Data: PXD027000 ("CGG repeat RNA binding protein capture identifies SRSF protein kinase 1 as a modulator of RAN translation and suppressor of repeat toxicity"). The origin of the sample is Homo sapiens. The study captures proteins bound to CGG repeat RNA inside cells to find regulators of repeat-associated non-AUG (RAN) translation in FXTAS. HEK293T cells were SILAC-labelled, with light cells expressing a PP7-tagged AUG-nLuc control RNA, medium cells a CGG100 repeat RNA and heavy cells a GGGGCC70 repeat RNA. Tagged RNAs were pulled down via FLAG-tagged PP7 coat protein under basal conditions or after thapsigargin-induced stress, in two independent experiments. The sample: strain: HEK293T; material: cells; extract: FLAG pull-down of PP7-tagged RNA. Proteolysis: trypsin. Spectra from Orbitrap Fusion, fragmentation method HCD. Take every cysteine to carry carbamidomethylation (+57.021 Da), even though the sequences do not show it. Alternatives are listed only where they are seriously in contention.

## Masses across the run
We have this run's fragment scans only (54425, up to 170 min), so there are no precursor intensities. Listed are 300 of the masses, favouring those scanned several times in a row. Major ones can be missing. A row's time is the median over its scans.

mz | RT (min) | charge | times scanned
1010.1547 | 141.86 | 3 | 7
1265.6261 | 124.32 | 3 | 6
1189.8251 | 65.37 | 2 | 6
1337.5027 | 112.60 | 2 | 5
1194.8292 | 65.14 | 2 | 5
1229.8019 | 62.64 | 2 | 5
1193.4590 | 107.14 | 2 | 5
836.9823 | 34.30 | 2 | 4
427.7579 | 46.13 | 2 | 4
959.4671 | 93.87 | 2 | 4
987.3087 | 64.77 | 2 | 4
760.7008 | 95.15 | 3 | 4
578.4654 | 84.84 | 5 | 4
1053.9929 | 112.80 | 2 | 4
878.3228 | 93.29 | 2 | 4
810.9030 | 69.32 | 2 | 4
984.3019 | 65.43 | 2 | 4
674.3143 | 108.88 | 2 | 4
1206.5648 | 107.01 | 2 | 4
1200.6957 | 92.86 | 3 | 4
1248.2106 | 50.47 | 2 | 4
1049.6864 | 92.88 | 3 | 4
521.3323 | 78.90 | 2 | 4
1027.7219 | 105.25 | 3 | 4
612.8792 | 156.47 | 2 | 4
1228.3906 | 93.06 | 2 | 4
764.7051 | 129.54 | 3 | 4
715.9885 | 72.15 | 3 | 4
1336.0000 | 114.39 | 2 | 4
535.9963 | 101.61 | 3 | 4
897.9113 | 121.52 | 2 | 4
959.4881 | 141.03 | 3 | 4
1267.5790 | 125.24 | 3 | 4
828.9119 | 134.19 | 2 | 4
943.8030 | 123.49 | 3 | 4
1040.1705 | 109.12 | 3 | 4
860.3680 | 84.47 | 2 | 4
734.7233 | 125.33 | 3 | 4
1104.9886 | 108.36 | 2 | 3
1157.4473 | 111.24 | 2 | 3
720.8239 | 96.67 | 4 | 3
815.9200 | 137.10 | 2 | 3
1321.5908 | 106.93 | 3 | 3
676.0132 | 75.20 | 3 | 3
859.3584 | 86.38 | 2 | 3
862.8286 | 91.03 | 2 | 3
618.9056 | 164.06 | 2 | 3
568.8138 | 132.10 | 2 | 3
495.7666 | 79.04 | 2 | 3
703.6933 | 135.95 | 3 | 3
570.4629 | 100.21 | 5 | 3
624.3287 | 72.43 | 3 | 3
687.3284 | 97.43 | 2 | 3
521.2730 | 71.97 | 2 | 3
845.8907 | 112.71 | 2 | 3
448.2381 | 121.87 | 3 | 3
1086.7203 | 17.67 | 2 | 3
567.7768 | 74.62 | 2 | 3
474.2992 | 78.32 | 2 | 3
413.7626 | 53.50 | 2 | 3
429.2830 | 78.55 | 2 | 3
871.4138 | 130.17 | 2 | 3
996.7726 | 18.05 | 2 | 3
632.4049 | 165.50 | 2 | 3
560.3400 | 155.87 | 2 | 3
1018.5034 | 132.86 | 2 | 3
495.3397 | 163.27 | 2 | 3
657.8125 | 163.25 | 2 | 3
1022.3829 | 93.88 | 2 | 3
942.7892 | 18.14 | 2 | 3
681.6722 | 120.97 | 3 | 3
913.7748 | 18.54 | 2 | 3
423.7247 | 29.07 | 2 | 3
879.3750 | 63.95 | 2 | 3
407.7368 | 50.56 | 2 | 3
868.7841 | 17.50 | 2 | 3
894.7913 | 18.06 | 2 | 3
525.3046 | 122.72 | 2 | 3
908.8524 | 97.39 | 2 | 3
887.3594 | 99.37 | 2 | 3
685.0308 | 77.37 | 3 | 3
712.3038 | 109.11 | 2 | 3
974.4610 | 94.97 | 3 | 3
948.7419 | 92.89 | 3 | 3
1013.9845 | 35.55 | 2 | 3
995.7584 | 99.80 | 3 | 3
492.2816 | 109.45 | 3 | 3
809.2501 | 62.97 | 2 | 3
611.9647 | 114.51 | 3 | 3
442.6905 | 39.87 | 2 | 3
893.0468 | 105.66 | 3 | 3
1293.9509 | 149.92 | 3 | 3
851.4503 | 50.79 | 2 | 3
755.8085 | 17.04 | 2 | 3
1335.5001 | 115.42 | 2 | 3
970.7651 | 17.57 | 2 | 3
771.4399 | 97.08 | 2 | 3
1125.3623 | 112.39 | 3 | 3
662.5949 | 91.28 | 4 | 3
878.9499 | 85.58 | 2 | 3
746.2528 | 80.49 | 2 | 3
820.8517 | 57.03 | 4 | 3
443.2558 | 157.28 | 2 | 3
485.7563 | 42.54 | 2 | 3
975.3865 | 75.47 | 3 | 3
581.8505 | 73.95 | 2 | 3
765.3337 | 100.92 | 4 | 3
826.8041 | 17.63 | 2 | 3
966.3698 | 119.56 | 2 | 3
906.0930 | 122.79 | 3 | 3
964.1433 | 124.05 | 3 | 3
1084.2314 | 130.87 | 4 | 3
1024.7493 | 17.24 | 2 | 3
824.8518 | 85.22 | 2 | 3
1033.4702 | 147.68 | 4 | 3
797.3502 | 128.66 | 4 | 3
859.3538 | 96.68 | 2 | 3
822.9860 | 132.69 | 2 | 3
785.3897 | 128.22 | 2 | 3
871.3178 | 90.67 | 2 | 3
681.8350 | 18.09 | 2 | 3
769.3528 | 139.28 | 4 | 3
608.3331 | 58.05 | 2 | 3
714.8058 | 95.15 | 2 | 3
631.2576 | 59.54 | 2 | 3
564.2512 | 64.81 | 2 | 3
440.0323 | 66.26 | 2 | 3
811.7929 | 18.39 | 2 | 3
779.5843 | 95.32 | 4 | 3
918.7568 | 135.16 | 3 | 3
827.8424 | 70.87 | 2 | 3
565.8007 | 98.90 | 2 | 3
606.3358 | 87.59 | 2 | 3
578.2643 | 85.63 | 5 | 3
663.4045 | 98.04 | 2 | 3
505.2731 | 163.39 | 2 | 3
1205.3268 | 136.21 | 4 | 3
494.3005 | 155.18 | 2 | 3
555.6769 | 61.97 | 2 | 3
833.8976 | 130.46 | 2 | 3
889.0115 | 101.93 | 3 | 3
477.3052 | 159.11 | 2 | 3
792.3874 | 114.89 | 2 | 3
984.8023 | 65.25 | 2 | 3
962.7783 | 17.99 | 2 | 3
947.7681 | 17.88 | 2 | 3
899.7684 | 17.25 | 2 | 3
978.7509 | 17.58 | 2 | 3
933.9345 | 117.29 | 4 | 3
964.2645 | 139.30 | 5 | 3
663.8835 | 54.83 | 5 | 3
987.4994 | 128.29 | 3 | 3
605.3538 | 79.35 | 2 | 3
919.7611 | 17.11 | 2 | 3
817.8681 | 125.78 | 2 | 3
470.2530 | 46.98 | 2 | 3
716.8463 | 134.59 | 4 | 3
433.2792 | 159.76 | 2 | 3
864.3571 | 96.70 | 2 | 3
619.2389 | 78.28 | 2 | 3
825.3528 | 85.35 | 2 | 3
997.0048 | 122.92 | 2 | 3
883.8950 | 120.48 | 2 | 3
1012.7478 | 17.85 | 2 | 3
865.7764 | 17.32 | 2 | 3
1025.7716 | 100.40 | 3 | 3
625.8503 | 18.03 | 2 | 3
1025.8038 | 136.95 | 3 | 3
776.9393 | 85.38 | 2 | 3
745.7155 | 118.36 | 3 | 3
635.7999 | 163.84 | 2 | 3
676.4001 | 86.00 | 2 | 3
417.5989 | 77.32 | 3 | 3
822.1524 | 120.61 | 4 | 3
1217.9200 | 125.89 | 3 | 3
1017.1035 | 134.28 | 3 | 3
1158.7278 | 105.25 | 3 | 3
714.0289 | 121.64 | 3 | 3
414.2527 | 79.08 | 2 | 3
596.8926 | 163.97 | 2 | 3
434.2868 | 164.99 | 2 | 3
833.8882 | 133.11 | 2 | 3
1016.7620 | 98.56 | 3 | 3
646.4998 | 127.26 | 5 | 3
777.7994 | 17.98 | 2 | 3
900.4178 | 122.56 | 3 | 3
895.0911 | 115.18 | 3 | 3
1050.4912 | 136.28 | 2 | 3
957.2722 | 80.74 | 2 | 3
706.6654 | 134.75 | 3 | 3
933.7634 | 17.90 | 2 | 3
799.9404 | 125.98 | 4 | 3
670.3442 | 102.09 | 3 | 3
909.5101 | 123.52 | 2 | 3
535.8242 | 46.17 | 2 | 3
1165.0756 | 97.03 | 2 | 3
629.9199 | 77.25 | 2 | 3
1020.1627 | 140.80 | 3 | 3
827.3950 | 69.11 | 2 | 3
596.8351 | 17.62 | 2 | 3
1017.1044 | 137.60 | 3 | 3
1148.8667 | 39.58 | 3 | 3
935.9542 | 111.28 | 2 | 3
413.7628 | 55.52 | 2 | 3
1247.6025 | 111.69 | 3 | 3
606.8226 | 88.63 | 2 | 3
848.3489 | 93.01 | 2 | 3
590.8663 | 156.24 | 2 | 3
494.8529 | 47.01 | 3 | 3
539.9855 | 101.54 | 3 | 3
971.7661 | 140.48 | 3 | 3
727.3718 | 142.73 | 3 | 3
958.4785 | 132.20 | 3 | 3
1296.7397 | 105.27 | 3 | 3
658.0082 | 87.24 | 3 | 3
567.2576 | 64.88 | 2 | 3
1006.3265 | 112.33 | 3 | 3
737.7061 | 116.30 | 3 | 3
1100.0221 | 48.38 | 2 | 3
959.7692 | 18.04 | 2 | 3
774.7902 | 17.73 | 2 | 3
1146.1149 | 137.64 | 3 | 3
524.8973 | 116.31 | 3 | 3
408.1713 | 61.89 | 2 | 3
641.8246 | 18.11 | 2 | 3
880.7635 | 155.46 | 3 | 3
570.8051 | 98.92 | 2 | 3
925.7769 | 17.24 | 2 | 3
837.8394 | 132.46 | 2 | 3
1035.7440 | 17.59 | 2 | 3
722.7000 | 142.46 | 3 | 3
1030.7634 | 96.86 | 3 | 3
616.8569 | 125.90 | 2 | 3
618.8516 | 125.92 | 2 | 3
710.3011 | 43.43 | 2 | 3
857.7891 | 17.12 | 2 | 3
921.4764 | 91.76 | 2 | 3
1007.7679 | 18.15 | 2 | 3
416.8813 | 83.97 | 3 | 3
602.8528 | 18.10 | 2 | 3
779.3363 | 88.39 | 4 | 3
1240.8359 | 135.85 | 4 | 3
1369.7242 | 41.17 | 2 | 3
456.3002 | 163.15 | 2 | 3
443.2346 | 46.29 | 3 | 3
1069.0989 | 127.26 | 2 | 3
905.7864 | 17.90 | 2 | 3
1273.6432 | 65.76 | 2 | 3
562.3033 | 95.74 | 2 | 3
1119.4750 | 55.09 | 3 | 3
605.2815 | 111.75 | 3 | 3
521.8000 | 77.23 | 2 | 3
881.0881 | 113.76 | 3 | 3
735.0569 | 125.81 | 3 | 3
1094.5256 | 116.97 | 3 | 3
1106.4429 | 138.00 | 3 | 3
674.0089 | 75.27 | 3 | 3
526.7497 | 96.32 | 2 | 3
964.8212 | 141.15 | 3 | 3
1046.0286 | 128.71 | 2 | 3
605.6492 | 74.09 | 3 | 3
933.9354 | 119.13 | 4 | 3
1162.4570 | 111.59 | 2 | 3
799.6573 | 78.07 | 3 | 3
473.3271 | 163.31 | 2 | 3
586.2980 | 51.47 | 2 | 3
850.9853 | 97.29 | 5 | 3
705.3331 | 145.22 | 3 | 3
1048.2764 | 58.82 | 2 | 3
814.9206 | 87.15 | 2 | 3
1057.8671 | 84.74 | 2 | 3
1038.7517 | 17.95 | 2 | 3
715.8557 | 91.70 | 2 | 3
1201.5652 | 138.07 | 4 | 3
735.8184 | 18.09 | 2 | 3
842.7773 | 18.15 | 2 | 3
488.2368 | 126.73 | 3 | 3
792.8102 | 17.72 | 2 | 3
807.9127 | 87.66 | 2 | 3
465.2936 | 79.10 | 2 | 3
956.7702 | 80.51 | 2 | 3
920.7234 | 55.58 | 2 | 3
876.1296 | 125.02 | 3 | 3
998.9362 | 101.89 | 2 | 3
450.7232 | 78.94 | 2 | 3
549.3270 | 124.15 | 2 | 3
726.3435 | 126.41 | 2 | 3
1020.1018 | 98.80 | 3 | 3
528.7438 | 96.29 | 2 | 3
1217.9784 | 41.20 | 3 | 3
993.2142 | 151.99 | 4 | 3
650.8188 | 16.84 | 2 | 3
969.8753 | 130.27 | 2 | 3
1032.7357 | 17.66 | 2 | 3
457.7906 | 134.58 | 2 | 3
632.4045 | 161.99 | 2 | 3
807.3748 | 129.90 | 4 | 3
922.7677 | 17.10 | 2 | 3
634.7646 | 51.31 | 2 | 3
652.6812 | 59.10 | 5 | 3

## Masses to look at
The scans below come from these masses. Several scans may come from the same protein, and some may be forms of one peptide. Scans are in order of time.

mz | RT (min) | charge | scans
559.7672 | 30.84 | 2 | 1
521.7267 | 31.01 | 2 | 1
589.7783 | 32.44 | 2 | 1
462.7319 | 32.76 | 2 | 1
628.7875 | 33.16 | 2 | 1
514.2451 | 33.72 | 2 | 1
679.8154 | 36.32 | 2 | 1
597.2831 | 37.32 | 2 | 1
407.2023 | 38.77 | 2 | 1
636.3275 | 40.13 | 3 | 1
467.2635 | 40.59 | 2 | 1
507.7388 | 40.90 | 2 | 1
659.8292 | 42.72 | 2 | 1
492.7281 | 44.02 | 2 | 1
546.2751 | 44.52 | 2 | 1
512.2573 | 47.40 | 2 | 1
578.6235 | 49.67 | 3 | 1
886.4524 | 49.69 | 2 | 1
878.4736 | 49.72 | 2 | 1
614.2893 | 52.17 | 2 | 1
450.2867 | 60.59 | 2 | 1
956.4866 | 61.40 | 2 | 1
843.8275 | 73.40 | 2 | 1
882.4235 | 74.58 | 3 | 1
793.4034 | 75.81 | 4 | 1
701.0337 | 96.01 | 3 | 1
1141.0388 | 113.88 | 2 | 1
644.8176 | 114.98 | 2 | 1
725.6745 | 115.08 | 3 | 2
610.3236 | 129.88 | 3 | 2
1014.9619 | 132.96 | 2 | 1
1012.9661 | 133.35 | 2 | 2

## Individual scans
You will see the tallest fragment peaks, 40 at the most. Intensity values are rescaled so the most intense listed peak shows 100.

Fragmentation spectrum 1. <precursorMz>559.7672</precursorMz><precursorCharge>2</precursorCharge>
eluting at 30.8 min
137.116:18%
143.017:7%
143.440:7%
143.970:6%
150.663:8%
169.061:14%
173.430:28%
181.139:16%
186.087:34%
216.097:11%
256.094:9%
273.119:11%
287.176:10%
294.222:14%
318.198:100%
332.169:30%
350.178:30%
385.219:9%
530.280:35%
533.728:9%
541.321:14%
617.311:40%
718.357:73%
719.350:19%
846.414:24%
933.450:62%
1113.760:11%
Marked peaks:
| m/z | ion |
|---|---|
| 181.139 | y1 +R[Label:13C(6)] |
| 318.198 | y2 +H |
| 530.280 | y4 +PD |
| 617.311 | y5 +S |
| 718.357 | y6 +T |
| 846.414 | y7 +Q |
| 933.450 | y8 +S |
| 186.087 | b2 +GQ |
| 273.119 | b3 +S |
| 169.061 | b2-NH3 |
| 256.094 | b3-NH3 |
| 216.097 | internal-QS |
Sequence: GQSQTSPDHR[Label:13C(6)] - 0.99

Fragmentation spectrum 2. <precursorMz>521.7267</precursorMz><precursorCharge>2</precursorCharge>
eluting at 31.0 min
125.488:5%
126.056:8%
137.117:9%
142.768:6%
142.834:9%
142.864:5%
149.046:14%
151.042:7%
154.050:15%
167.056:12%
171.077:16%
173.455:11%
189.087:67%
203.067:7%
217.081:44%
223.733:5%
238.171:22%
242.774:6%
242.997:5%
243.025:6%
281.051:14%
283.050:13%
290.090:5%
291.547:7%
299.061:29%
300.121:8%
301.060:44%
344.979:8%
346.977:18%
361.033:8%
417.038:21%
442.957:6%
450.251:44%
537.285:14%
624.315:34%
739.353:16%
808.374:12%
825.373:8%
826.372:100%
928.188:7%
Marked peaks:
| m/z | ion |
|---|---|
| 238.171 | y2 +SK[Label:2H(4)] |
| 450.251 | y4 +PD |
| 537.285 | y5 +S |
| 624.315 | y6 +S |
| 739.353 | y7 +D |
| 826.372 | y8 +S |
| 217.081 | b2 +SE |
| 808.374 | y8-H2O |
| 189.087 | a2 |
| 203.067 | internal-SD |
| 300.121 | internal-SPD |
Sequence: SESDSSPDSK[Label:2H(4)] - 0.99

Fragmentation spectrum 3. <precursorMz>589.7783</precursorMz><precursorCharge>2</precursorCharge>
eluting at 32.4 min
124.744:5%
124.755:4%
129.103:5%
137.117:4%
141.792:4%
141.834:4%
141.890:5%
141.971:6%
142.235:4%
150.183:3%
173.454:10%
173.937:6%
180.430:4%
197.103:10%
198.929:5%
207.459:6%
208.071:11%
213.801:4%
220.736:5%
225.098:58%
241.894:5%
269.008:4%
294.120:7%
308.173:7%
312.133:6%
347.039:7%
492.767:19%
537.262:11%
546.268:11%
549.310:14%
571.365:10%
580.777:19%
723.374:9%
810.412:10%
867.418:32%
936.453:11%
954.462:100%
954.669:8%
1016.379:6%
Marked peaks:
| m/z | ion |
|---|---|
| 549.310 | y5 |
| 723.374 | y7 +SS |
| 810.412 | y8 +S |
| 867.418 | y9 +G |
| 954.462 | y10 +S |
| 546.268 | y11²⁺ +H |
| 225.098 | b2 +SH |
| 312.133 | b3 +S |
| 936.453 | y10-H2O |
| 537.262 | y11-H2O²⁺ |
| 294.120 | b3-H2O |
| 197.103 | a2 |
| 580.777 | precursor-H2O²⁺ |
Sequence: SHSGSSSPSPSR[Label:13C(6)] - 0.99

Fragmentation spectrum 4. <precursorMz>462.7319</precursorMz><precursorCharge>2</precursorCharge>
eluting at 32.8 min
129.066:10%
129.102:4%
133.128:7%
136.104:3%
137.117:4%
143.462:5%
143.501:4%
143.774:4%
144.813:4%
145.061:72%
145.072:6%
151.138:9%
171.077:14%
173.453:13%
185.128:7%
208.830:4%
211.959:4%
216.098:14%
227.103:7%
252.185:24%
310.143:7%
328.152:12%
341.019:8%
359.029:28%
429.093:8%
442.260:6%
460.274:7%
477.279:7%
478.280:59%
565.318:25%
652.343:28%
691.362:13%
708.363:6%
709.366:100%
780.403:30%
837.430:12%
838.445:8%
Marked peaks:
| m/z | ion |
|---|---|
| 151.138 | y1 +K[Label:2H(4)] |
| 252.185 | y2 +T |
| 478.280 | y4 +PE |
| 565.318 | y5 +S |
| 652.343 | y6 +S |
| 709.366 | y7 +G |
| 780.403 | y8 +A |
| 837.430 | y9 +G |
| 145.061 | b2 +SG |
| 216.098 | b3 +A |
| 133.128 | y1-H2O |
| 460.274 | y4-H2O |
| 691.362 | y7-H2O |
| 129.066 | internal-GA |
| 227.103 | internal-PE |
| 328.152 | internal-PET |
Sequence: SGAGSSPETK[Label:2H(4)] - 0.99

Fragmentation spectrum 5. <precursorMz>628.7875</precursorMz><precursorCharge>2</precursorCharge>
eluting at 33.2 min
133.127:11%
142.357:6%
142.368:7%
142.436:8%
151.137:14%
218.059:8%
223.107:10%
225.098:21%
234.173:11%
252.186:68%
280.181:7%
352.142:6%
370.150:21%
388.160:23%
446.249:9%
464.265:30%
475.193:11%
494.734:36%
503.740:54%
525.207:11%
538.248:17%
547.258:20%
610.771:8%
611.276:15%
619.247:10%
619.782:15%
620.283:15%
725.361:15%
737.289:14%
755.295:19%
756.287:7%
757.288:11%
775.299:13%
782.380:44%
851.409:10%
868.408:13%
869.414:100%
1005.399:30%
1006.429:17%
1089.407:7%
Marked peaks:
| m/z | ion |
|---|---|
| 151.137 | y1 +K[Label:2H(4)] |
| 252.186 | y2 +T |
| 464.265 | y4 +PD |
| 725.361 | y7 +SSS |
| 782.380 | y8 +G |
| 869.414 | y9 +S |
| 503.740 | y10²⁺ +H |
| 547.258 | y11²⁺ +S |
| 388.160 | b3 +YSH |
| 475.193 | b4 +S |
| 619.247 | b6 +GS |
| 1005.399 | b10 |
| 133.127 | y1-H2O |
| 234.173 | y2-H2O |
| 851.409 | y9-H2O |
| 494.734 | y10-H2O²⁺ |
| 538.248 | y11-H2O²⁺ |
| 370.150 | b3-H2O |
| 775.299 | b8-H2O |
| 223.107 | a2 |
| 619.782 | precursor-H2O²⁺ |
| 225.098 | internal-SH |
| 620.283 | precursor-H2O²⁺ M+1 |
Sequence: YSHSGSSSPDTK[Label:2H(4)] - 0.99

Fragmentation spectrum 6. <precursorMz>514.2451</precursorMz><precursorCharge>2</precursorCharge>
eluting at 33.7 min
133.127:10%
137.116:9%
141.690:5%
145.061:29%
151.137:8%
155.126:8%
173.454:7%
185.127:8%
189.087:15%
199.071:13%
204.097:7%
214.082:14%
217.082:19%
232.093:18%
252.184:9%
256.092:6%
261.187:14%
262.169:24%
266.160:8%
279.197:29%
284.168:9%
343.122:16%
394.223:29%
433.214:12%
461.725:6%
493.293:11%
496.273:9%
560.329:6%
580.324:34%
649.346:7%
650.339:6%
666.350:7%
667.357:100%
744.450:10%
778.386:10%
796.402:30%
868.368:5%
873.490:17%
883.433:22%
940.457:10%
Marked peaks:
| m/z | ion |
|---|---|
| 151.137 | y1 +K[Label:2H(4)] |
| 279.197 | y2 +Q |
| 394.223 | y3 +D |
| 493.293 | y4 +V |
| 580.324 | y5 +S |
| 667.357 | y6 +S |
| 796.402 | y7 +E |
| 883.433 | y8 +S |
| 940.457 | y9 +G |
| 145.061 | b2 +SG |
| 232.093 | b3 +S |
| 133.127 | y1-H2O |
| 261.187 | y2-H2O |
| 262.169 | y2-NH3 |
| 649.346 | y6-H2O |
| 778.386 | y7-H2O |
| 433.214 | y8-H2O²⁺ |
| 461.725 | y9-H2O²⁺ |
| 214.082 | b3-H2O |
| 343.122 | b4-H2O |
| 204.097 | a3 |
| 189.087 | internal-SE-CO |
| 199.071 | internal-SE-H2O |
| 217.082 | internal-SE |
Sequence: SGSESSVDQK[Label:2H(4)] - 0.99

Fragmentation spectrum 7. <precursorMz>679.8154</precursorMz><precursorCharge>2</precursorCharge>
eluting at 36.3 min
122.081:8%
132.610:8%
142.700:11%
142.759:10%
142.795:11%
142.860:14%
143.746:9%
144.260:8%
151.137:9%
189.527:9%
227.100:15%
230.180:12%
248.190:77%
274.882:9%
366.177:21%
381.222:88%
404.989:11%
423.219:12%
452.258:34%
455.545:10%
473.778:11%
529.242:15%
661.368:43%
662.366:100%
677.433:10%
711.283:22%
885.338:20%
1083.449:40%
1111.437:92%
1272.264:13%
Marked peaks:
| m/z | ion |
|---|---|
| 151.137 | y1 +K[Label:2H(4)] |
| 248.190 | y2 +P |
| 711.283 | b6 |
| 885.338 | b8 +SS |
| 1111.437 | b10 +PE |
| 230.180 | y2-H2O |
| 1083.449 | a10 |
Sequence: GR[Label:13C(6)]SECDSSPEPK[Label:2H(4)] - 0.80; something else - 0.20

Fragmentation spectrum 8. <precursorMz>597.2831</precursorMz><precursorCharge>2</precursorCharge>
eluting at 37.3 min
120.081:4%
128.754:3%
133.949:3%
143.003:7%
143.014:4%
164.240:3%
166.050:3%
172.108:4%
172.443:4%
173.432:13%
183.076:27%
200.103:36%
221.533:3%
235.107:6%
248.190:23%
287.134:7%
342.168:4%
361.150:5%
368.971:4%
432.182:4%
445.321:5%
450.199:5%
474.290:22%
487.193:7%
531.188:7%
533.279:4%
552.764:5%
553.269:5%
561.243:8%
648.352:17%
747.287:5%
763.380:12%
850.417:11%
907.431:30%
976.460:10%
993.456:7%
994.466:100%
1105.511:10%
Marked peaks:
| m/z | ion |
|---|---|
| 248.190 | y2 +PK[Label:2H(4)] |
| 474.290 | y4 +PE |
| 648.352 | y6 +SS |
| 763.380 | y7 +D |
| 850.417 | y8 +S |
| 907.431 | y9 +G |
| 994.466 | y10 +S |
| 200.103 | b2 +AQ |
| 287.134 | b3 +S |
| 976.460 | y10-H2O |
| 1105.511 | y11-NH3 |
| 552.764 | y11-H2O²⁺ |
| 183.076 | b2-NH3 |
| 172.108 | a2 |
| 553.269 | y11-H2O²⁺ M+1 |
Sequence: AQSGSDSSPEPK[Label:2H(4)] - 0.99

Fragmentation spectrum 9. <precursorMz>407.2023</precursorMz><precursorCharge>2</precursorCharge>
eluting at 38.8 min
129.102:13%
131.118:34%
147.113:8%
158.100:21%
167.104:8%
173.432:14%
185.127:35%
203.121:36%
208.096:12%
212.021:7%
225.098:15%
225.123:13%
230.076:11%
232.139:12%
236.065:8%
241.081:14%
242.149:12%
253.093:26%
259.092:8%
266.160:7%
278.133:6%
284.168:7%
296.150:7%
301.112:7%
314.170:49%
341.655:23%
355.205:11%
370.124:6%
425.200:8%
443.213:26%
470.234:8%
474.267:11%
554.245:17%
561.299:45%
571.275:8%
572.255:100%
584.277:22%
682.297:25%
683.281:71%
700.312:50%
Marked peaks:
| m/z | ion |
|---|---|
| 185.127 | y1 +R[Label:13C(6)15N(4)] |
| 242.149 | y2 +G |
| 571.275 | y5 +AEE |
| 700.312 | y6 +E |
| 314.170 | b3 +LEA |
| 443.213 | b4 +E |
| 572.255 | b5 +E |
| 682.297 | y6-H2O |
| 683.281 | y6-NH3 |
| 341.655 | y6-H2O²⁺ |
| 225.123 | b2-H2O |
| 425.200 | b4-H2O |
| 554.245 | b5-H2O |
| 241.081 | internal-EE-H2O |
| 259.092 | internal-EE |
Sequence: LEAEEGR[Label:13C(6)15N(4)] - 0.95

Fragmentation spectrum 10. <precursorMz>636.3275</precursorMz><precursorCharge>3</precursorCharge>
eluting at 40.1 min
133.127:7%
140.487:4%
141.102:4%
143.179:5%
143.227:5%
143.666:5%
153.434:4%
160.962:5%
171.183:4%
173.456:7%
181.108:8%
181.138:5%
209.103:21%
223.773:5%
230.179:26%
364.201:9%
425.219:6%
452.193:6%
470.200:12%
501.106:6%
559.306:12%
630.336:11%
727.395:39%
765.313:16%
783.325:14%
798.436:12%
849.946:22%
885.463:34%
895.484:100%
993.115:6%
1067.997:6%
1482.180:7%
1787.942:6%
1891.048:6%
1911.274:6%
Marked peaks:
| m/z | ion |
|---|---|
| 181.138 | y1 +R[Label:13C(6)] |
| 559.306 | y5 |
| 630.336 | y6 +A |
| 727.395 | y7 +P |
| 364.201 | y7²⁺ |
| 798.436 | y8 +A |
| 895.484 | y9 +P |
| 849.946 | y17²⁺ |
| 885.463 | y18²⁺ +A |
| 209.103 | b2 +HA |
| 470.200 | b5 +SSS |
| 783.325 | b8 +PES |
| 452.193 | b5-H2O |
| 765.313 | b8-H2O |
| 181.108 | a2 |
| 230.179 | internal-PK[Label:2H(4)] |
Sequence: HASSSPESPK[Label:2H(4)]PAPAPGSHR[Label:13C(6)] - 0.99

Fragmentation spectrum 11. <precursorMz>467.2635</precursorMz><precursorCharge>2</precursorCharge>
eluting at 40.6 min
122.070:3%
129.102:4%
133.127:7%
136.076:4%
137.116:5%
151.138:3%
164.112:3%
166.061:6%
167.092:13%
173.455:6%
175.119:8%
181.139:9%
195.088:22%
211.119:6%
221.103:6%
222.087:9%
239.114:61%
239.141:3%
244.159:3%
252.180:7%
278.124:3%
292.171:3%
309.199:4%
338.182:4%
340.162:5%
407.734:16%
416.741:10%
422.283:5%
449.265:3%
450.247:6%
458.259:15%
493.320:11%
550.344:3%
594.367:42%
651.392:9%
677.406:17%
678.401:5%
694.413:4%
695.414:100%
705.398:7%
Marked peaks:
| m/z | ion |
|---|---|
| 181.139 | y1 +R[Label:13C(6)] |
| 309.199 | y3 +AG |
| 422.283 | y4 +L |
| 493.320 | y5 +A |
| 594.367 | y6 +T |
| 695.414 | y7 +T |
| 416.741 | y8²⁺ +H |
| 239.114 | b2 +TH |
| 340.162 | b3 +T |
| 164.112 | y1-NH3 |
| 292.171 | y3-NH3 |
| 677.406 | y7-H2O |
| 407.734 | y8-H2O²⁺ |
| 221.103 | b2-H2O |
| 211.119 | a2 |
| 458.259 | precursor-H2O²⁺ |
Sequence: THTTALAGR[Label:13C(6)] - 0.99

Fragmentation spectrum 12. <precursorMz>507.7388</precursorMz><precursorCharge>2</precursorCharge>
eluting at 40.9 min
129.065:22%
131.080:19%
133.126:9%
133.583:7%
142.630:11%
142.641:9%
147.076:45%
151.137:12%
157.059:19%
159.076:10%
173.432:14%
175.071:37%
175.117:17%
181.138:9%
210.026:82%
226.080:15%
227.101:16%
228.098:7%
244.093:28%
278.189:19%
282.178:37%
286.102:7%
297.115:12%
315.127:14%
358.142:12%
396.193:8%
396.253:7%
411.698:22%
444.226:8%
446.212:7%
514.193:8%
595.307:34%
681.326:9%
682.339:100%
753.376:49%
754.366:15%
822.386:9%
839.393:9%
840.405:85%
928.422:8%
Marked peaks:
| m/z | ion |
|---|---|
| 151.137 | y1 +K[Label:2H(4)] |
| 282.178 | y2 +M |
| 595.307 | y5 +SPE |
| 682.339 | y6 +S |
| 753.376 | y7 +A |
| 840.405 | y8 +S |
| 175.071 | b2 +SS |
| 133.126 | y1-H2O |
| 411.698 | y8-H2O²⁺ |
| 157.059 | b2-H2O |
| 244.093 | b3-H2O |
| 315.127 | b4-H2O |
| 147.076 | a2 |
| 131.080 | internal-SA-CO |
| 159.076 | internal-SA |
| 227.101 | internal-PE |
| 358.142 | internal-PEM |
Sequence: SSSASSPEMK[Label:2H(4)] - 0.99

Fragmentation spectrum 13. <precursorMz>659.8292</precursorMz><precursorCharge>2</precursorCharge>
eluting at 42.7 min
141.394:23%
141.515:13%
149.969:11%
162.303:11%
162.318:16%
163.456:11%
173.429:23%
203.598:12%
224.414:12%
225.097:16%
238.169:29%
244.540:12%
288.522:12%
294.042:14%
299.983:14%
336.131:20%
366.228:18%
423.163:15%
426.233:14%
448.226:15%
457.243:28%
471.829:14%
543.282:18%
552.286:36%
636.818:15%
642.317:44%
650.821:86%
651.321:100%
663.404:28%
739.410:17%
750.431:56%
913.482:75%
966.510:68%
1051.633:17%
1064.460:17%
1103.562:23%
Marked peaks:
| m/z | ion |
|---|---|
| 238.169 | y2 +SK[Label:2H(4)] |
| 366.228 | y3 +Q |
| 663.404 | y6 +PSL |
| 750.431 | y7 +S |
| 966.510 | y9 +SE |
| 1103.562 | y10 +H |
| 552.286 | y10²⁺ |
| 543.282 | y10-H2O²⁺ |
| 336.131 | b3-NH3 |
| 423.163 | b4-NH3 |
| 1064.460 | b10-NH3 |
| 650.821 | precursor-H2O²⁺ |
| 651.321 | precursor-NH3²⁺ |
| 225.097 | internal-SH |
| 426.233 | internal-PSLQ |
Sequence: QSHSESPSLQSK[Label:2H(4)] - 0.99

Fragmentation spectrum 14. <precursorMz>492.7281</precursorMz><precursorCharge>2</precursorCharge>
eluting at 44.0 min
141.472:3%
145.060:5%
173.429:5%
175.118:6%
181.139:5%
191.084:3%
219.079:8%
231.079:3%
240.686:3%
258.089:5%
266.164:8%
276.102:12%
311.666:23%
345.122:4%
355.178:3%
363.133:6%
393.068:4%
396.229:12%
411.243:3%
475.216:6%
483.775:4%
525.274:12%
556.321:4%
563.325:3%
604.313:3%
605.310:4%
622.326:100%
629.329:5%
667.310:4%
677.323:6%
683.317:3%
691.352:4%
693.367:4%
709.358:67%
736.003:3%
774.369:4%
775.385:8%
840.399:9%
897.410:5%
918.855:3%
Marked peaks:
| m/z | ion |
|---|---|
| 181.139 | y1 +R[Label:13C(6)] |
| 396.229 | y3 +QS |
| 525.274 | y4 +E |
| 622.326 | y5 +P |
| 311.666 | y5²⁺ |
| 709.358 | y6 +S |
| 355.178 | y6²⁺ |
| 840.399 | y7 +M |
| 897.410 | y8 +G |
| 145.060 | b2 +SG |
| 276.102 | b3 +M |
| 363.133 | b4 +S |
| 604.313 | y5-H2O |
| 691.352 | y6-H2O |
| 258.089 | b3-H2O |
| 345.122 | b4-H2O |
| 191.084 | internal-MS-CO |
| 219.079 | internal-MS |
Sequence: SGMSPEQSR[Label:13C(6)] - 0.99

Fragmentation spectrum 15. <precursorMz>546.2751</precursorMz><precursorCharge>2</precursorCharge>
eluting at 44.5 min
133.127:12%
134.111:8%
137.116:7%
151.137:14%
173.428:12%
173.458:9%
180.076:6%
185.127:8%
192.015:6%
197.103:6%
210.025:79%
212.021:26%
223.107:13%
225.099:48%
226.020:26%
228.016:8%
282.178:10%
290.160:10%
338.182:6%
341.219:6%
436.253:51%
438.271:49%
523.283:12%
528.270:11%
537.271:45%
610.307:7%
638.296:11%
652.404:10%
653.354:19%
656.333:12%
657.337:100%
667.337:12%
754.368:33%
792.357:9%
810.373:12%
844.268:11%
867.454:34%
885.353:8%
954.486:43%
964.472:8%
Marked peaks:
| m/z | ion |
|---|---|
| 151.137 | y1 +K[Label:2H(4)] |
| 282.178 | y2 +M |
| 436.253 | y4 +PG |
| 523.283 | y5 +S |
| 667.337 | y7 +GS |
| 754.368 | y8 +S |
| 867.454 | y9 +L |
| 954.486 | y10 +S |
| 225.099 | b2 +HS |
| 338.182 | b3 +L |
| 810.373 | b9 |
| 133.127 | y1-H2O |
| 134.111 | y1-NH3 |
| 638.296 | b7-H2O |
| 792.357 | b9-H2O |
| 197.103 | a2 |
| 537.271 | precursor-H2O²⁺ |
Sequence: HSLSGSSPGMK[Label:2H(4)] - 0.99

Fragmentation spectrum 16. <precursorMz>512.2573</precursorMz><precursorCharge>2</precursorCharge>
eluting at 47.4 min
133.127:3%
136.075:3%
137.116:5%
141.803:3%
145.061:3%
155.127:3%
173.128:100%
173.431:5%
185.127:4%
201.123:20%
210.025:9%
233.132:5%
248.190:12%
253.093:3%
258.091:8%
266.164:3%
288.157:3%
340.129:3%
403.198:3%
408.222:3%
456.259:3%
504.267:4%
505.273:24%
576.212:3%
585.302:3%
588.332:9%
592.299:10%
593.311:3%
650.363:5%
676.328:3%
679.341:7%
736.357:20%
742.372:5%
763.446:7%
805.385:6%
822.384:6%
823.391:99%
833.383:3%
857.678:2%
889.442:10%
Marked peaks:
| m/z | ion |
|---|---|
| 248.190 | y2 +PK[Label:2H(4)] |
| 408.222 | y3 +C |
| 505.273 | y4 +P |
| 592.299 | y5 +S |
| 679.341 | y6 +S |
| 736.357 | y7 +G |
| 823.391 | y8 +S |
| 201.123 | b2 +SL |
| 288.157 | b3 +S |
| 133.127 | y1-H2O |
| 805.385 | y8-H2O |
| 403.198 | y8-H2O²⁺ |
| 173.128 | a2 |
| 145.061 | internal-SG |
| 258.091 | internal-PC |
Sequence: SLSGSSPCPK[Label:2H(4)] - 0.99

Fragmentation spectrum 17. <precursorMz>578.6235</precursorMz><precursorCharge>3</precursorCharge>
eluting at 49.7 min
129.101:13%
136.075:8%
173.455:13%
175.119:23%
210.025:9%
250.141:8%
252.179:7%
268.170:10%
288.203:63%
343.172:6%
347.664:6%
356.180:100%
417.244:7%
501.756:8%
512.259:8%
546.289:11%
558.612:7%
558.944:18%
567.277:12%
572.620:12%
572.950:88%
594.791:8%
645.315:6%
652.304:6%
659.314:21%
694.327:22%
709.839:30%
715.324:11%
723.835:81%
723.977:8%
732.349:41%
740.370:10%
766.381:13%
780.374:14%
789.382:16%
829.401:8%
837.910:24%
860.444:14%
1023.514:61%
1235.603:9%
Marked peaks:
| m/z | ion |
|---|---|
| 175.119 | y1 +R |
| 288.203 | y2 +L |
| 417.244 | y3 +E |
| 546.289 | y4 +E |
| 732.349 | y6 +GE |
| 860.444 | y7 +K |
| 1023.514 | y8 +Y |
| 512.259 | y8²⁺ |
| 1235.603 | y10 +PD |
| 789.382 | y13²⁺ +GER |
| 343.172 | b3 +RGE |
| 250.141 | b4²⁺ +R |
| 356.180 | b6²⁺ +PD |
| 501.756 | b8²⁺ +YK |
| 594.791 | b10²⁺ +GE |
| 659.314 | b11²⁺ +E |
| 723.835 | b12²⁺ +E |
| 780.374 | b13²⁺ +L |
| 715.324 | y6-NH3 |
| 694.327 | b6-NH3 |
| 347.664 | b6-NH3²⁺ |
| 572.620 | precursor-H2O³⁺ |
| 572.950 | precursor-NH3³⁺ |
| 136.075 | imm Y |
Sequence: RGERPDYKGEEELR - 0.99

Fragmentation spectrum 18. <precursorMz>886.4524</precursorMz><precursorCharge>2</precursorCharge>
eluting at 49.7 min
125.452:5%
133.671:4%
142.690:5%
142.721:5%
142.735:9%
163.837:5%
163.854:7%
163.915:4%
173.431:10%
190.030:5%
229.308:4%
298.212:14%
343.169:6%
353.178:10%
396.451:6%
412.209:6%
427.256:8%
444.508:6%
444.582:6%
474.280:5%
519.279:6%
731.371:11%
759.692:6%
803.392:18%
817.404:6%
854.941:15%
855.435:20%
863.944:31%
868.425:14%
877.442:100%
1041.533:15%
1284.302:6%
Marked peaks:
| m/z | ion |
|---|---|
| 298.212 | y2 +LR[Label:13C(6)15N(4)] |
| 427.256 | y3 +E |
| 1041.533 | y8 |
| 803.392 | y13²⁺ |
| 353.178 | b3 +R[Label:13C(6)15N(4)]GE |
| 731.371 | b6 +R[Label:13C(6)15N(4)]PD |
| 877.442 | precursor-H2O²⁺ |
Sequence: R[Label:13C(6)15N(4)]GER[Label:13C(6)15N(4)]PDYK[Label:13C(6)15N(2)]GEEELR[Label:13C(6)15N(4)] - 0.60; something else - 0.40

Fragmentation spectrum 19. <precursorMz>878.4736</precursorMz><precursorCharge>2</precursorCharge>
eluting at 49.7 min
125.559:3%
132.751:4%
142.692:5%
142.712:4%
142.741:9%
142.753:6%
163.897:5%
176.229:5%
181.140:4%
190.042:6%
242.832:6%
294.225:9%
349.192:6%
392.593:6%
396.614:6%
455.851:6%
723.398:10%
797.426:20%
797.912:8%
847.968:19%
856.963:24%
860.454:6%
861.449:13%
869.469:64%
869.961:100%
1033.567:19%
Marked peaks:
| m/z | ion |
|---|---|
| 181.140 | y1 +R[Label:13C(6)] |
| 294.225 | y2 +L |
| 1033.567 | y8 |
| 797.426 | y13²⁺ |
| 349.192 | b3 +R[Label:13C(6)]GE |
| 723.398 | b6 +R[Label:13C(6)]PD |
| 869.469 | precursor-H2O²⁺ |
| 869.961 | precursor-NH3²⁺ |
Sequence: R[Label:13C(6)]GER[Label:13C(6)]PDYK[Label:2H(4)]GEEELR[Label:13C(6)] - 0.70; something else - 0.30

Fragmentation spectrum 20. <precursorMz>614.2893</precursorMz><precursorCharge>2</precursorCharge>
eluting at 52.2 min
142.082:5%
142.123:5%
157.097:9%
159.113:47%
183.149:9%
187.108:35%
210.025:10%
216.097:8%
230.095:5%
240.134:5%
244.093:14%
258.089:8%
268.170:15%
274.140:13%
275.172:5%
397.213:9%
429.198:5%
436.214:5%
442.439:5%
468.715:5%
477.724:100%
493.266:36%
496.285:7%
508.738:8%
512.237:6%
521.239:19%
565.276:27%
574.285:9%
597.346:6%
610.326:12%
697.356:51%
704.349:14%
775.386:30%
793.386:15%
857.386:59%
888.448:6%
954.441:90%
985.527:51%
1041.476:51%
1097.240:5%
Marked peaks:
| m/z | ion |
|---|---|
| 268.170 | y2 +SR[Label:13C(6)] |
| 397.213 | y3 +E |
| 496.285 | y4 +V |
| 610.326 | y5 +N |
| 697.356 | y6 +S |
| 857.386 | y7 +C |
| 429.198 | y7²⁺ |
| 954.441 | y8 +P |
| 477.724 | y8²⁺ |
| 1041.476 | y9 +S |
| 521.239 | y9²⁺ |
| 187.108 | b2 +SV |
| 274.140 | b3 +S |
| 468.715 | y8-H2O²⁺ |
| 512.237 | y9-H2O²⁺ |
| 159.113 | a2 |
| 230.095 | internal-PC-CO |
| 258.089 | internal-PC |
Sequence: SVSPCSNVESR[Label:13C(6)] - 0.99

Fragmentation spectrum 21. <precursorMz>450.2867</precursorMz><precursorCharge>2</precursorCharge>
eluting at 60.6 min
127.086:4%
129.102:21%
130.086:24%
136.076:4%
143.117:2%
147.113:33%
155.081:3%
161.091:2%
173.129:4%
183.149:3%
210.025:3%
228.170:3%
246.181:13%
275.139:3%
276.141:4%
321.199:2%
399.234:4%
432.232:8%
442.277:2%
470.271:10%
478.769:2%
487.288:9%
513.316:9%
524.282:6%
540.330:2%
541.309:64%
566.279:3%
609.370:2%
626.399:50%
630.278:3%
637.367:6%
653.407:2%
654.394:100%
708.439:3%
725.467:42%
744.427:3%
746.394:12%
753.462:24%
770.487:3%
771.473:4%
Marked peaks:
| m/z | ion |
|---|---|
| 147.113 | y1 +K |
| 246.181 | y2 +V |
| 399.234 | b3 +RLE |
| 470.271 | b4 +A |
| 541.309 | b5 +A |
| 654.394 | b6 +L |
| 753.462 | b7 +V |
| 129.102 | y1-H2O |
| 130.086 | y1-NH3 |
| 228.170 | y2-H2O |
| 524.282 | b5-NH3 |
| 637.367 | b6-NH3 |
| 442.277 | a4 |
| 513.316 | a5 |
| 626.399 | a6 |
| 725.467 | a7 |
Sequence: RLEAALVK - 0.99

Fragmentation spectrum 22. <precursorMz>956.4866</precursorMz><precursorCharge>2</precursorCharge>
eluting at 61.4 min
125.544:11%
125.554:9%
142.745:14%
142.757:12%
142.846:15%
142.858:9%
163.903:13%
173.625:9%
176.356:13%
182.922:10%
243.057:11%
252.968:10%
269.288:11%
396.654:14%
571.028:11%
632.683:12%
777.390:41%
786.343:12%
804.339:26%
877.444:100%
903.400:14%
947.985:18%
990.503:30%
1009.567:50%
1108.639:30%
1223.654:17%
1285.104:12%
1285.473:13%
Marked peaks:
| m/z | ion |
|---|---|
| 877.444 | y8 |
| 1009.567 | y9 +K[Label:2H(4)] |
| 1108.639 | y10 +V |
| 1223.654 | y11 +D |
| 804.339 | b8 |
| 903.400 | b9 +V |
| 947.985 | precursor-NH3²⁺ |
Sequence: SGSSQELDVK[Label:2H(4)]PSASPQER[Label:13C(6)] - 0.60; something else - 0.40

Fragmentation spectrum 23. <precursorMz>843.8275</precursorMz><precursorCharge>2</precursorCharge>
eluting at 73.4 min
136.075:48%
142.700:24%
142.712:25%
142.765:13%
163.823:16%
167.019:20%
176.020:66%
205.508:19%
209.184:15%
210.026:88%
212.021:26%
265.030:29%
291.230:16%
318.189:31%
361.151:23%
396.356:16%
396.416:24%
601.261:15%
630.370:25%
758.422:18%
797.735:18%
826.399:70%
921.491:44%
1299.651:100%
Marked peaks: no assignments
Sequence: no confident match

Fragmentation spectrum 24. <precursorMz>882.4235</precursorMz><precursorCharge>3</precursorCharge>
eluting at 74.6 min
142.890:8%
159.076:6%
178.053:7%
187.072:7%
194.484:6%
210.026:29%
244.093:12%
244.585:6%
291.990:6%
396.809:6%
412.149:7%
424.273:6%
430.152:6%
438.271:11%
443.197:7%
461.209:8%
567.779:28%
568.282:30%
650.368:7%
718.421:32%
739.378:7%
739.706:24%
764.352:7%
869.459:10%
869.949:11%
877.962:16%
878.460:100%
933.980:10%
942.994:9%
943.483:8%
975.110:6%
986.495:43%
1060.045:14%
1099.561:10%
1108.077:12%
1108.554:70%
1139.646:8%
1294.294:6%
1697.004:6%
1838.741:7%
Marked peaks:
| m/z | ion |
|---|---|
| 424.273 | y4 |
| 650.368 | y6 +PE |
| 878.460 | y17²⁺ |
| 942.994 | y18²⁺ +E |
| 986.495 | y19²⁺ +S |
| 1060.045 | y20²⁺ +F |
| 1108.554 | y21²⁺ +P |
| 187.072 | b2 +GE |
| 244.093 | b3 +G |
| 430.152 | b5 +DA |
| 869.459 | y17-H2O²⁺ |
| 869.949 | y17-NH3²⁺ |
| 933.980 | y18-H2O²⁺ |
| 1099.561 | y21-H2O²⁺ |
| 412.149 | b5-H2O |
| 159.076 | a2 |
Sequence: GEGDAPFSEPGTTSTQR[Label:13C(6)]PSSPETATK[Label:2H(4)] - 0.90

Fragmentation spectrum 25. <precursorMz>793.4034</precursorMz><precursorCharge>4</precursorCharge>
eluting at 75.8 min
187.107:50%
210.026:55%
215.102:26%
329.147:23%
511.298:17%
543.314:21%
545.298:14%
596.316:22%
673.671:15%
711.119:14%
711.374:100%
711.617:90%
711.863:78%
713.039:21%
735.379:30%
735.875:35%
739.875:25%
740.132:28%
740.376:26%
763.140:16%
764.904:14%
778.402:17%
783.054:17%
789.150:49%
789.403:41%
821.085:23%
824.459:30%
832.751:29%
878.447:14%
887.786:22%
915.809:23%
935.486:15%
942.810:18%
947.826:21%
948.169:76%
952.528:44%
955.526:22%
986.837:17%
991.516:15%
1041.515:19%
Marked peaks:
| m/z | ion |
|---|---|
| 511.298 | y4 |
| 711.374 | y6 +AE |
| 824.459 | y7 +L |
| 952.528 | y8 +Q |
| 545.298 | y9²⁺ +H |
| 991.516 | y17²⁺ |
| 789.403 | y21³⁺ |
| 915.809 | y25³⁺ |
| 948.169 | y26³⁺ +P |
| 215.102 | b2 +DV |
| 329.147 | b3 +N |
| 1041.515 | b20²⁺ |
| 740.376 | b21³⁺ +H |
| 783.054 | b22³⁺ +Q |
| 935.486 | y8-NH3 |
| 187.107 | a2 |
| 789.150 | precursor-NH3⁴⁺ |
Sequence: DVNPGGK[Label:13C(6)15N(2)]EETPGQR[Label:13C(6)15N(4)]PAVTETHQLAELNEK[Label:13C(6)15N(2)] - 0.90

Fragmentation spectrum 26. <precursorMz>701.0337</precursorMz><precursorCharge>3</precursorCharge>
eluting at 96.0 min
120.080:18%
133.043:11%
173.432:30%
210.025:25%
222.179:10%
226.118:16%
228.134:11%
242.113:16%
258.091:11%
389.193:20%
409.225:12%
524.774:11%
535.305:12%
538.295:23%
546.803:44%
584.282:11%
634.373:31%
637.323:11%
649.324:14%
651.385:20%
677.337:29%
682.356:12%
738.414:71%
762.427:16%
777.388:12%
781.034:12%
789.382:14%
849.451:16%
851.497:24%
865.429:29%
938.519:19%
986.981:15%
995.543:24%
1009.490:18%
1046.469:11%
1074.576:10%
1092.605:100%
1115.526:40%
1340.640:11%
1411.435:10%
Marked peaks:
| m/z | ion |
|---|---|
| 538.295 | y5 |
| 651.385 | y6 +L |
| 738.414 | y7 +S |
| 851.497 | y8 +L |
| 938.519 | y9 +S |
| 995.543 | y10 +G |
| 1092.605 | y11 +P |
| 546.803 | y11²⁺ |
| 535.305 | b5 |
| 634.373 | b6 +V |
| 762.427 | b7 +Q |
| 849.451 | b8 +S |
| 1009.490 | b9 +C |
| 682.356 | b13²⁺ |
| 1074.576 | y11-H2O |
| 228.134 | internal-VQ |
| 242.113 | internal-PGS |
| 258.091 | internal-CP |
| 133.043 | imm C(cam) |
Sequence: SK[Label:2H(4)]DSLVQSCPGSLSLCAGVK[Label:2H(4)] - 0.99

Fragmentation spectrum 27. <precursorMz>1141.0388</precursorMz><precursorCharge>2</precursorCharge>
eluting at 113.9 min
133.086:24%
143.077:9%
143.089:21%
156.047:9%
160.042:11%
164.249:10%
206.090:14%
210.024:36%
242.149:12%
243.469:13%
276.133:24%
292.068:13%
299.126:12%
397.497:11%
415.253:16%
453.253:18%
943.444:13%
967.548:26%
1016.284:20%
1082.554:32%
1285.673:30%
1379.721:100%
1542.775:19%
Marked peaks:
| m/z | ion |
|---|---|
| 453.253 | y4 |
| 1082.554 | y10 |
| 1379.721 | y13 +PTV |
| 1542.775 | y14 +Y |
| 276.133 | b2 +FQ |
Sequence: FQSDSSSYPTVDSNSLLGQSR[Label:13C(6)] - 0.90

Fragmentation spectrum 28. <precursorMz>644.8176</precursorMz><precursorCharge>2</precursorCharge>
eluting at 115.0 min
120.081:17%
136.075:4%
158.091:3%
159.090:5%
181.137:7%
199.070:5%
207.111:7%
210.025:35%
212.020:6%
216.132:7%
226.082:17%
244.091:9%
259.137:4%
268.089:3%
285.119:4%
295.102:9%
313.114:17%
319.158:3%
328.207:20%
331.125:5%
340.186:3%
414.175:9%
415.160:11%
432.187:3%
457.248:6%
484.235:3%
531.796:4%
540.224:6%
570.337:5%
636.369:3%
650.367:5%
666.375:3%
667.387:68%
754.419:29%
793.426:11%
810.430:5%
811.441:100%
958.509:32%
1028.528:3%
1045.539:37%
Marked peaks:
| m/z | ion |
|---|---|
| 181.137 | y1 +R[Label:13C(6)] |
| 328.207 | y2 +F |
| 457.248 | y3 +E |
| 570.337 | y4 +L |
| 667.387 | y5 +P |
| 754.419 | y6 +S |
| 811.441 | y7 +G |
| 958.509 | y8 +F |
| 1045.539 | y9 +S |
| 244.091 | b2 +EN |
| 331.125 | b3 +S |
| 650.367 | y5-NH3 |
| 793.426 | y7-H2O |
| 226.082 | b2-H2O |
| 313.114 | b3-H2O |
| 340.186 | internal-PLE |
| 120.081 | imm F |
Sequence: ENSFGSPLEFR[Label:13C(6)] - 0.99

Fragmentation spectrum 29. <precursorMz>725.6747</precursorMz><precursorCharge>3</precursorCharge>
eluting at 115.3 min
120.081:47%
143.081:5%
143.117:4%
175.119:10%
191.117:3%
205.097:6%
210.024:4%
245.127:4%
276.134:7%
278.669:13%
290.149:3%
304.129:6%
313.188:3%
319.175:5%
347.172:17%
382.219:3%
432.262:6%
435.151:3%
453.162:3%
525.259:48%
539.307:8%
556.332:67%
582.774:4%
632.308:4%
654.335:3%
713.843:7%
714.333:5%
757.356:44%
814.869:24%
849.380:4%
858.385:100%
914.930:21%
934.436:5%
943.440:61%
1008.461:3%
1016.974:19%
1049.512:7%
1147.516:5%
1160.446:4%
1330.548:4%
Marked peaks:
| m/z | ion |
|---|---|
| 175.119 | y1 +R |
| 556.332 | y4 +PQR |
| 278.669 | y4²⁺ |
| 1049.512 | y9 |
| 525.259 | y9²⁺ |
| 582.774 | y10²⁺ +D |
| 632.308 | y11²⁺ +V |
| 713.843 | y12²⁺ +Y |
| 757.356 | y13²⁺ +S |
| 814.869 | y14²⁺ +D |
| 858.385 | y15²⁺ +S |
| 914.930 | y16²⁺ +I |
| 943.440 | y17²⁺ +G |
| 1016.974 | y18²⁺ +F |
| 143.081 | b2 +AA |
| 290.149 | b3 +F |
| 347.172 | b4 +G |
| 539.307 | y4-NH3 |
| 654.335 | y5-NH3 |
| 1147.516 | y10-NH3 |
| 849.380 | y15-H2O²⁺ |
| 934.436 | y17-H2O²⁺ |
| 1008.461 | y18-NH3²⁺ |
| 319.175 | a4 |
| 205.097 | internal-FG |
| 276.134 | internal-AFG |
| 382.219 | internal-PQR |
| 453.162 | internal-SDSY |
| 120.081 | imm F |
Sequence: AAFGISDSYVDGSSFDPQRR - 0.99

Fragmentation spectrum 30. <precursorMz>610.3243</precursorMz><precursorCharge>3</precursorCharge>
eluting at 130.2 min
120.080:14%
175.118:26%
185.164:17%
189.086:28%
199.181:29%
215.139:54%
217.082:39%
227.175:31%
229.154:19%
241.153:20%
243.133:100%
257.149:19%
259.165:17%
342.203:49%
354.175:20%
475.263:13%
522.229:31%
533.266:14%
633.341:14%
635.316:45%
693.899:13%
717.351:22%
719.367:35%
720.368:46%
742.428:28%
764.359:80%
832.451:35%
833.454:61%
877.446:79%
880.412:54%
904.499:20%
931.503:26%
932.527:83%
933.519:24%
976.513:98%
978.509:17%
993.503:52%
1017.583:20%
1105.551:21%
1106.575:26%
Marked peaks:
| m/z | ion |
|---|---|
| 904.499 | y8 |
| 1017.583 | y9 +L |
| 693.899 | y13²⁺ |
| 742.428 | y14²⁺ +P |
| 217.082 | b2 +SE |
| 189.086 | a2 |
Sequence: SEEPAGQILSHLSSELK[Label:2H(4)] - 0.75; something else - 0.25

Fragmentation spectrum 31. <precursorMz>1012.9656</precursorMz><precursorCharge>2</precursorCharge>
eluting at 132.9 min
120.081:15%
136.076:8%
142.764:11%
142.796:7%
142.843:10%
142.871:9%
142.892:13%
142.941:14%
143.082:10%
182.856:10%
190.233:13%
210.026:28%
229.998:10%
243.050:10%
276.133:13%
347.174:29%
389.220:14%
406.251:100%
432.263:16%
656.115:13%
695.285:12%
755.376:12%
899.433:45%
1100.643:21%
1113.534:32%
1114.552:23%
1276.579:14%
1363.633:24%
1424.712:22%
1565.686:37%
Against scan 29, this peptide measures about 150.09 Da lighter. Shared peaks include that scan's b2 and b4. Moved by the same mass: that scan's y4 to 406.251 (y3 here), y9 to 899.433 (y8 here).
Marked peaks:
| m/z | ion |
|---|---|
| 406.251 | y3 +PQR[Label:13C(6)] |
| 755.376 | y6 +SFD |
| 899.433 | y8 +GS |
| 1113.534 | y10 +VD |
| 1276.579 | y11 +Y |
| 1363.633 | y12 +S |
| 1565.686 | y14 +SD |
| 143.082 | b2 +AA |
| 347.174 | b4 +FG |
| 389.220 | y3-NH3 |
| 276.133 | internal-AFG |
| 120.081 | imm F |
| 136.076 | imm Y |
Sequence: AAFGISDSYVDGSSFDPQR[Label:13C(6)] - 0.99

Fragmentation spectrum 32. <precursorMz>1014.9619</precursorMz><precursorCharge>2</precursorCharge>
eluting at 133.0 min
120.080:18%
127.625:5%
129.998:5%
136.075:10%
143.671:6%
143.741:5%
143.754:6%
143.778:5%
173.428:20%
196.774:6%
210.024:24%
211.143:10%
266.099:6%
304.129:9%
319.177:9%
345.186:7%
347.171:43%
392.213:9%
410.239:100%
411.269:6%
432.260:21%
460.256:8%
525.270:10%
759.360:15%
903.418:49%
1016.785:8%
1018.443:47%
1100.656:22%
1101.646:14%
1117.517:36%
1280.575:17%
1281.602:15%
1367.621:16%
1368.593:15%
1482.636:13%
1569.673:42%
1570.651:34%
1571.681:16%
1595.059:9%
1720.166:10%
Relative to scan 31, this peptide measures about 3.99 Da heavier. Shared peaks include scan 31's b4. Moved by the same mass: that scan's y3 to 410.239, y6 to 759.360, y8 to 903.418, y10 to 1117.517, y11 to 1280.575.
Marked peaks:
| m/z | ion |
|---|---|
| 410.239 | y3 +PQR[Label:13C(6)15N(4)] |
| 525.270 | y4 +D |
| 759.360 | y6 +SF |
| 903.418 | y8 +GS |
| 1018.443 | y9 +D |
| 1117.517 | y10 +V |
| 1280.575 | y11 +Y |
| 1367.621 | y12 +S |
| 1482.636 | y13 +D |
| 1569.673 | y14 +S |
| 347.171 | b4 |
| 460.256 | b5 +I |
| 319.177 | a4 |
| 432.260 | a5 |
| 120.080 | imm F |
| 136.075 | imm Y |
Sequence: AAFGISDSYVDGSSFDPQR[Label:13C(6)15N(4)] - 0.99

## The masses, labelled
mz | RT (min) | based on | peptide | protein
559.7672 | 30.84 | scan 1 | GQSQTSPDHR[Label:13C(6)] | SRRM2
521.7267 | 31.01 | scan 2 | SESDSSPDSK[Label:2H(4)] | SRRM2
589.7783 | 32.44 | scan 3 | SHSGSSSPSPSR[Label:13C(6)] | SRRM2
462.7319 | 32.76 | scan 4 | SGAGSSPETK[Label:2H(4)] | SRRM2
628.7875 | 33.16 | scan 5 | YSHSGSSSPDTK[Label:2H(4)] | SRRM2
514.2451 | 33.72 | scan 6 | SGSESSVDQK[Label:2H(4)] | SRRM2
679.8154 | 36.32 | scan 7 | GR[Label:13C(6)]SECDSSPEPK[Label:2H(4)] (uncertain) | SRRM2, if the peptide is right
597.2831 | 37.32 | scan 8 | AQSGSDSSPEPK[Label:2H(4)] | SRRM2
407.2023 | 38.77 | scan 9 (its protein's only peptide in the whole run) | LEAEEGR[Label:13C(6)15N(4)] | LAD1 (rests on one peptide)
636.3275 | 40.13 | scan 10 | HASSSPESPK[Label:2H(4)]PAPAPGSHR[Label:13C(6)] | SRRM2
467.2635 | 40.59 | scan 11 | THTTALAGR[Label:13C(6)] | SRRM2
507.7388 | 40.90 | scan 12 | SSSASSPEMK[Label:2H(4)] | SRRM2
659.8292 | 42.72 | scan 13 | QSHSESPSLQSK[Label:2H(4)] | SRRM2
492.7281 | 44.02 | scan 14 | SGMSPEQSR[Label:13C(6)] | SRRM2
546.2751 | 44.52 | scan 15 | HSLSGSSPGMK[Label:2H(4)] | SRRM2
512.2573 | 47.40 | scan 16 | SLSGSSPCPK[Label:2H(4)] | SRRM2
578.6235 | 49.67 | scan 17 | RGERPDYKGEEELR | SRRM2
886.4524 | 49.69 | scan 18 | R[Label:13C(6)15N(4)]GER[Label:13C(6)15N(4)]PDYK[Label:13C(6)15N(2)]GEEELR[Label:13C(6)15N(4)] (uncertain) | SRRM2, if the peptide is right
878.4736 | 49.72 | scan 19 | R[Label:13C(6)]GER[Label:13C(6)]PDYK[Label:2H(4)]GEEELR[Label:13C(6)] (uncertain) | SRRM2, if the peptide is right
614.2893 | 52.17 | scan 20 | SVSPCSNVESR[Label:13C(6)] | SRRM2
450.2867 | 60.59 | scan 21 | RLEAALVK | SRRM2
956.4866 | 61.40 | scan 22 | SGSSQELDVK[Label:2H(4)]PSASPQER[Label:13C(6)] (uncertain) | SRRM2, if the peptide is right
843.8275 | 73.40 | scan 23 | unassigned | -
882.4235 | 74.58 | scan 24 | GEGDAPFSEPGTTSTQR[Label:13C(6)]PSSPETATK[Label:2H(4)] | SRRM2
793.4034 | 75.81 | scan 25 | DVNPGGK[Label:13C(6)15N(2)]EETPGQR[Label:13C(6)15N(4)]PAVTETHQLAELNEK[Label:13C(6)15N(2)] | SRRM2
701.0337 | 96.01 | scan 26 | SK[Label:2H(4)]DSLVQSCPGSLSLCAGVK[Label:2H(4)] | SRRM2
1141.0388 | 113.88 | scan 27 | FQSDSSSYPTVDSNSLLGQSR[Label:13C(6)] | SRRM2
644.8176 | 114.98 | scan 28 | ENSFGSPLEFR[Label:13C(6)] | SRRM2
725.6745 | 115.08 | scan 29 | AAFGISDSYVDGSSFDPQRR | SRRM2
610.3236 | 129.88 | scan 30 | SEEPAGQILSHLSSELK[Label:2H(4)] (uncertain) | SRRM2, if the peptide is right
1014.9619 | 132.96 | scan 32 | AAFGISDSYVDGSSFDPQR[Label:13C(6)15N(4)] | SRRM2
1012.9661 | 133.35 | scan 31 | AAFGISDSYVDGSSFDPQR[Label:13C(6)] | SRRM2

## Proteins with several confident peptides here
- Scans 1, 2, 3, 4, 5, 6, 8, 10, 11, 12, 13, 14, 15, 16, 17, 20, 21, 24, 25, 26, 27, 28, 29, 31 and 32: 24 peptides of Serine/arginine repetitive matrix protein 2 (SRRM2, Q9UQ35). These scans cover residues 30-51, 102-130, 137-156, 286-294, 304-329, 433-451, 778-787, 929-940, 952-962, 967-978, 1021-1040, 1059-1068, 1078-1089, 1129-1158, 1214-1223, 1324-1334, 1419-1428, 1457-1467, 1517-1526, 1557-1566 and 1614-1625 of its 2752 residues. Scans 7, 18, 19, 22 and 30 may belong here too.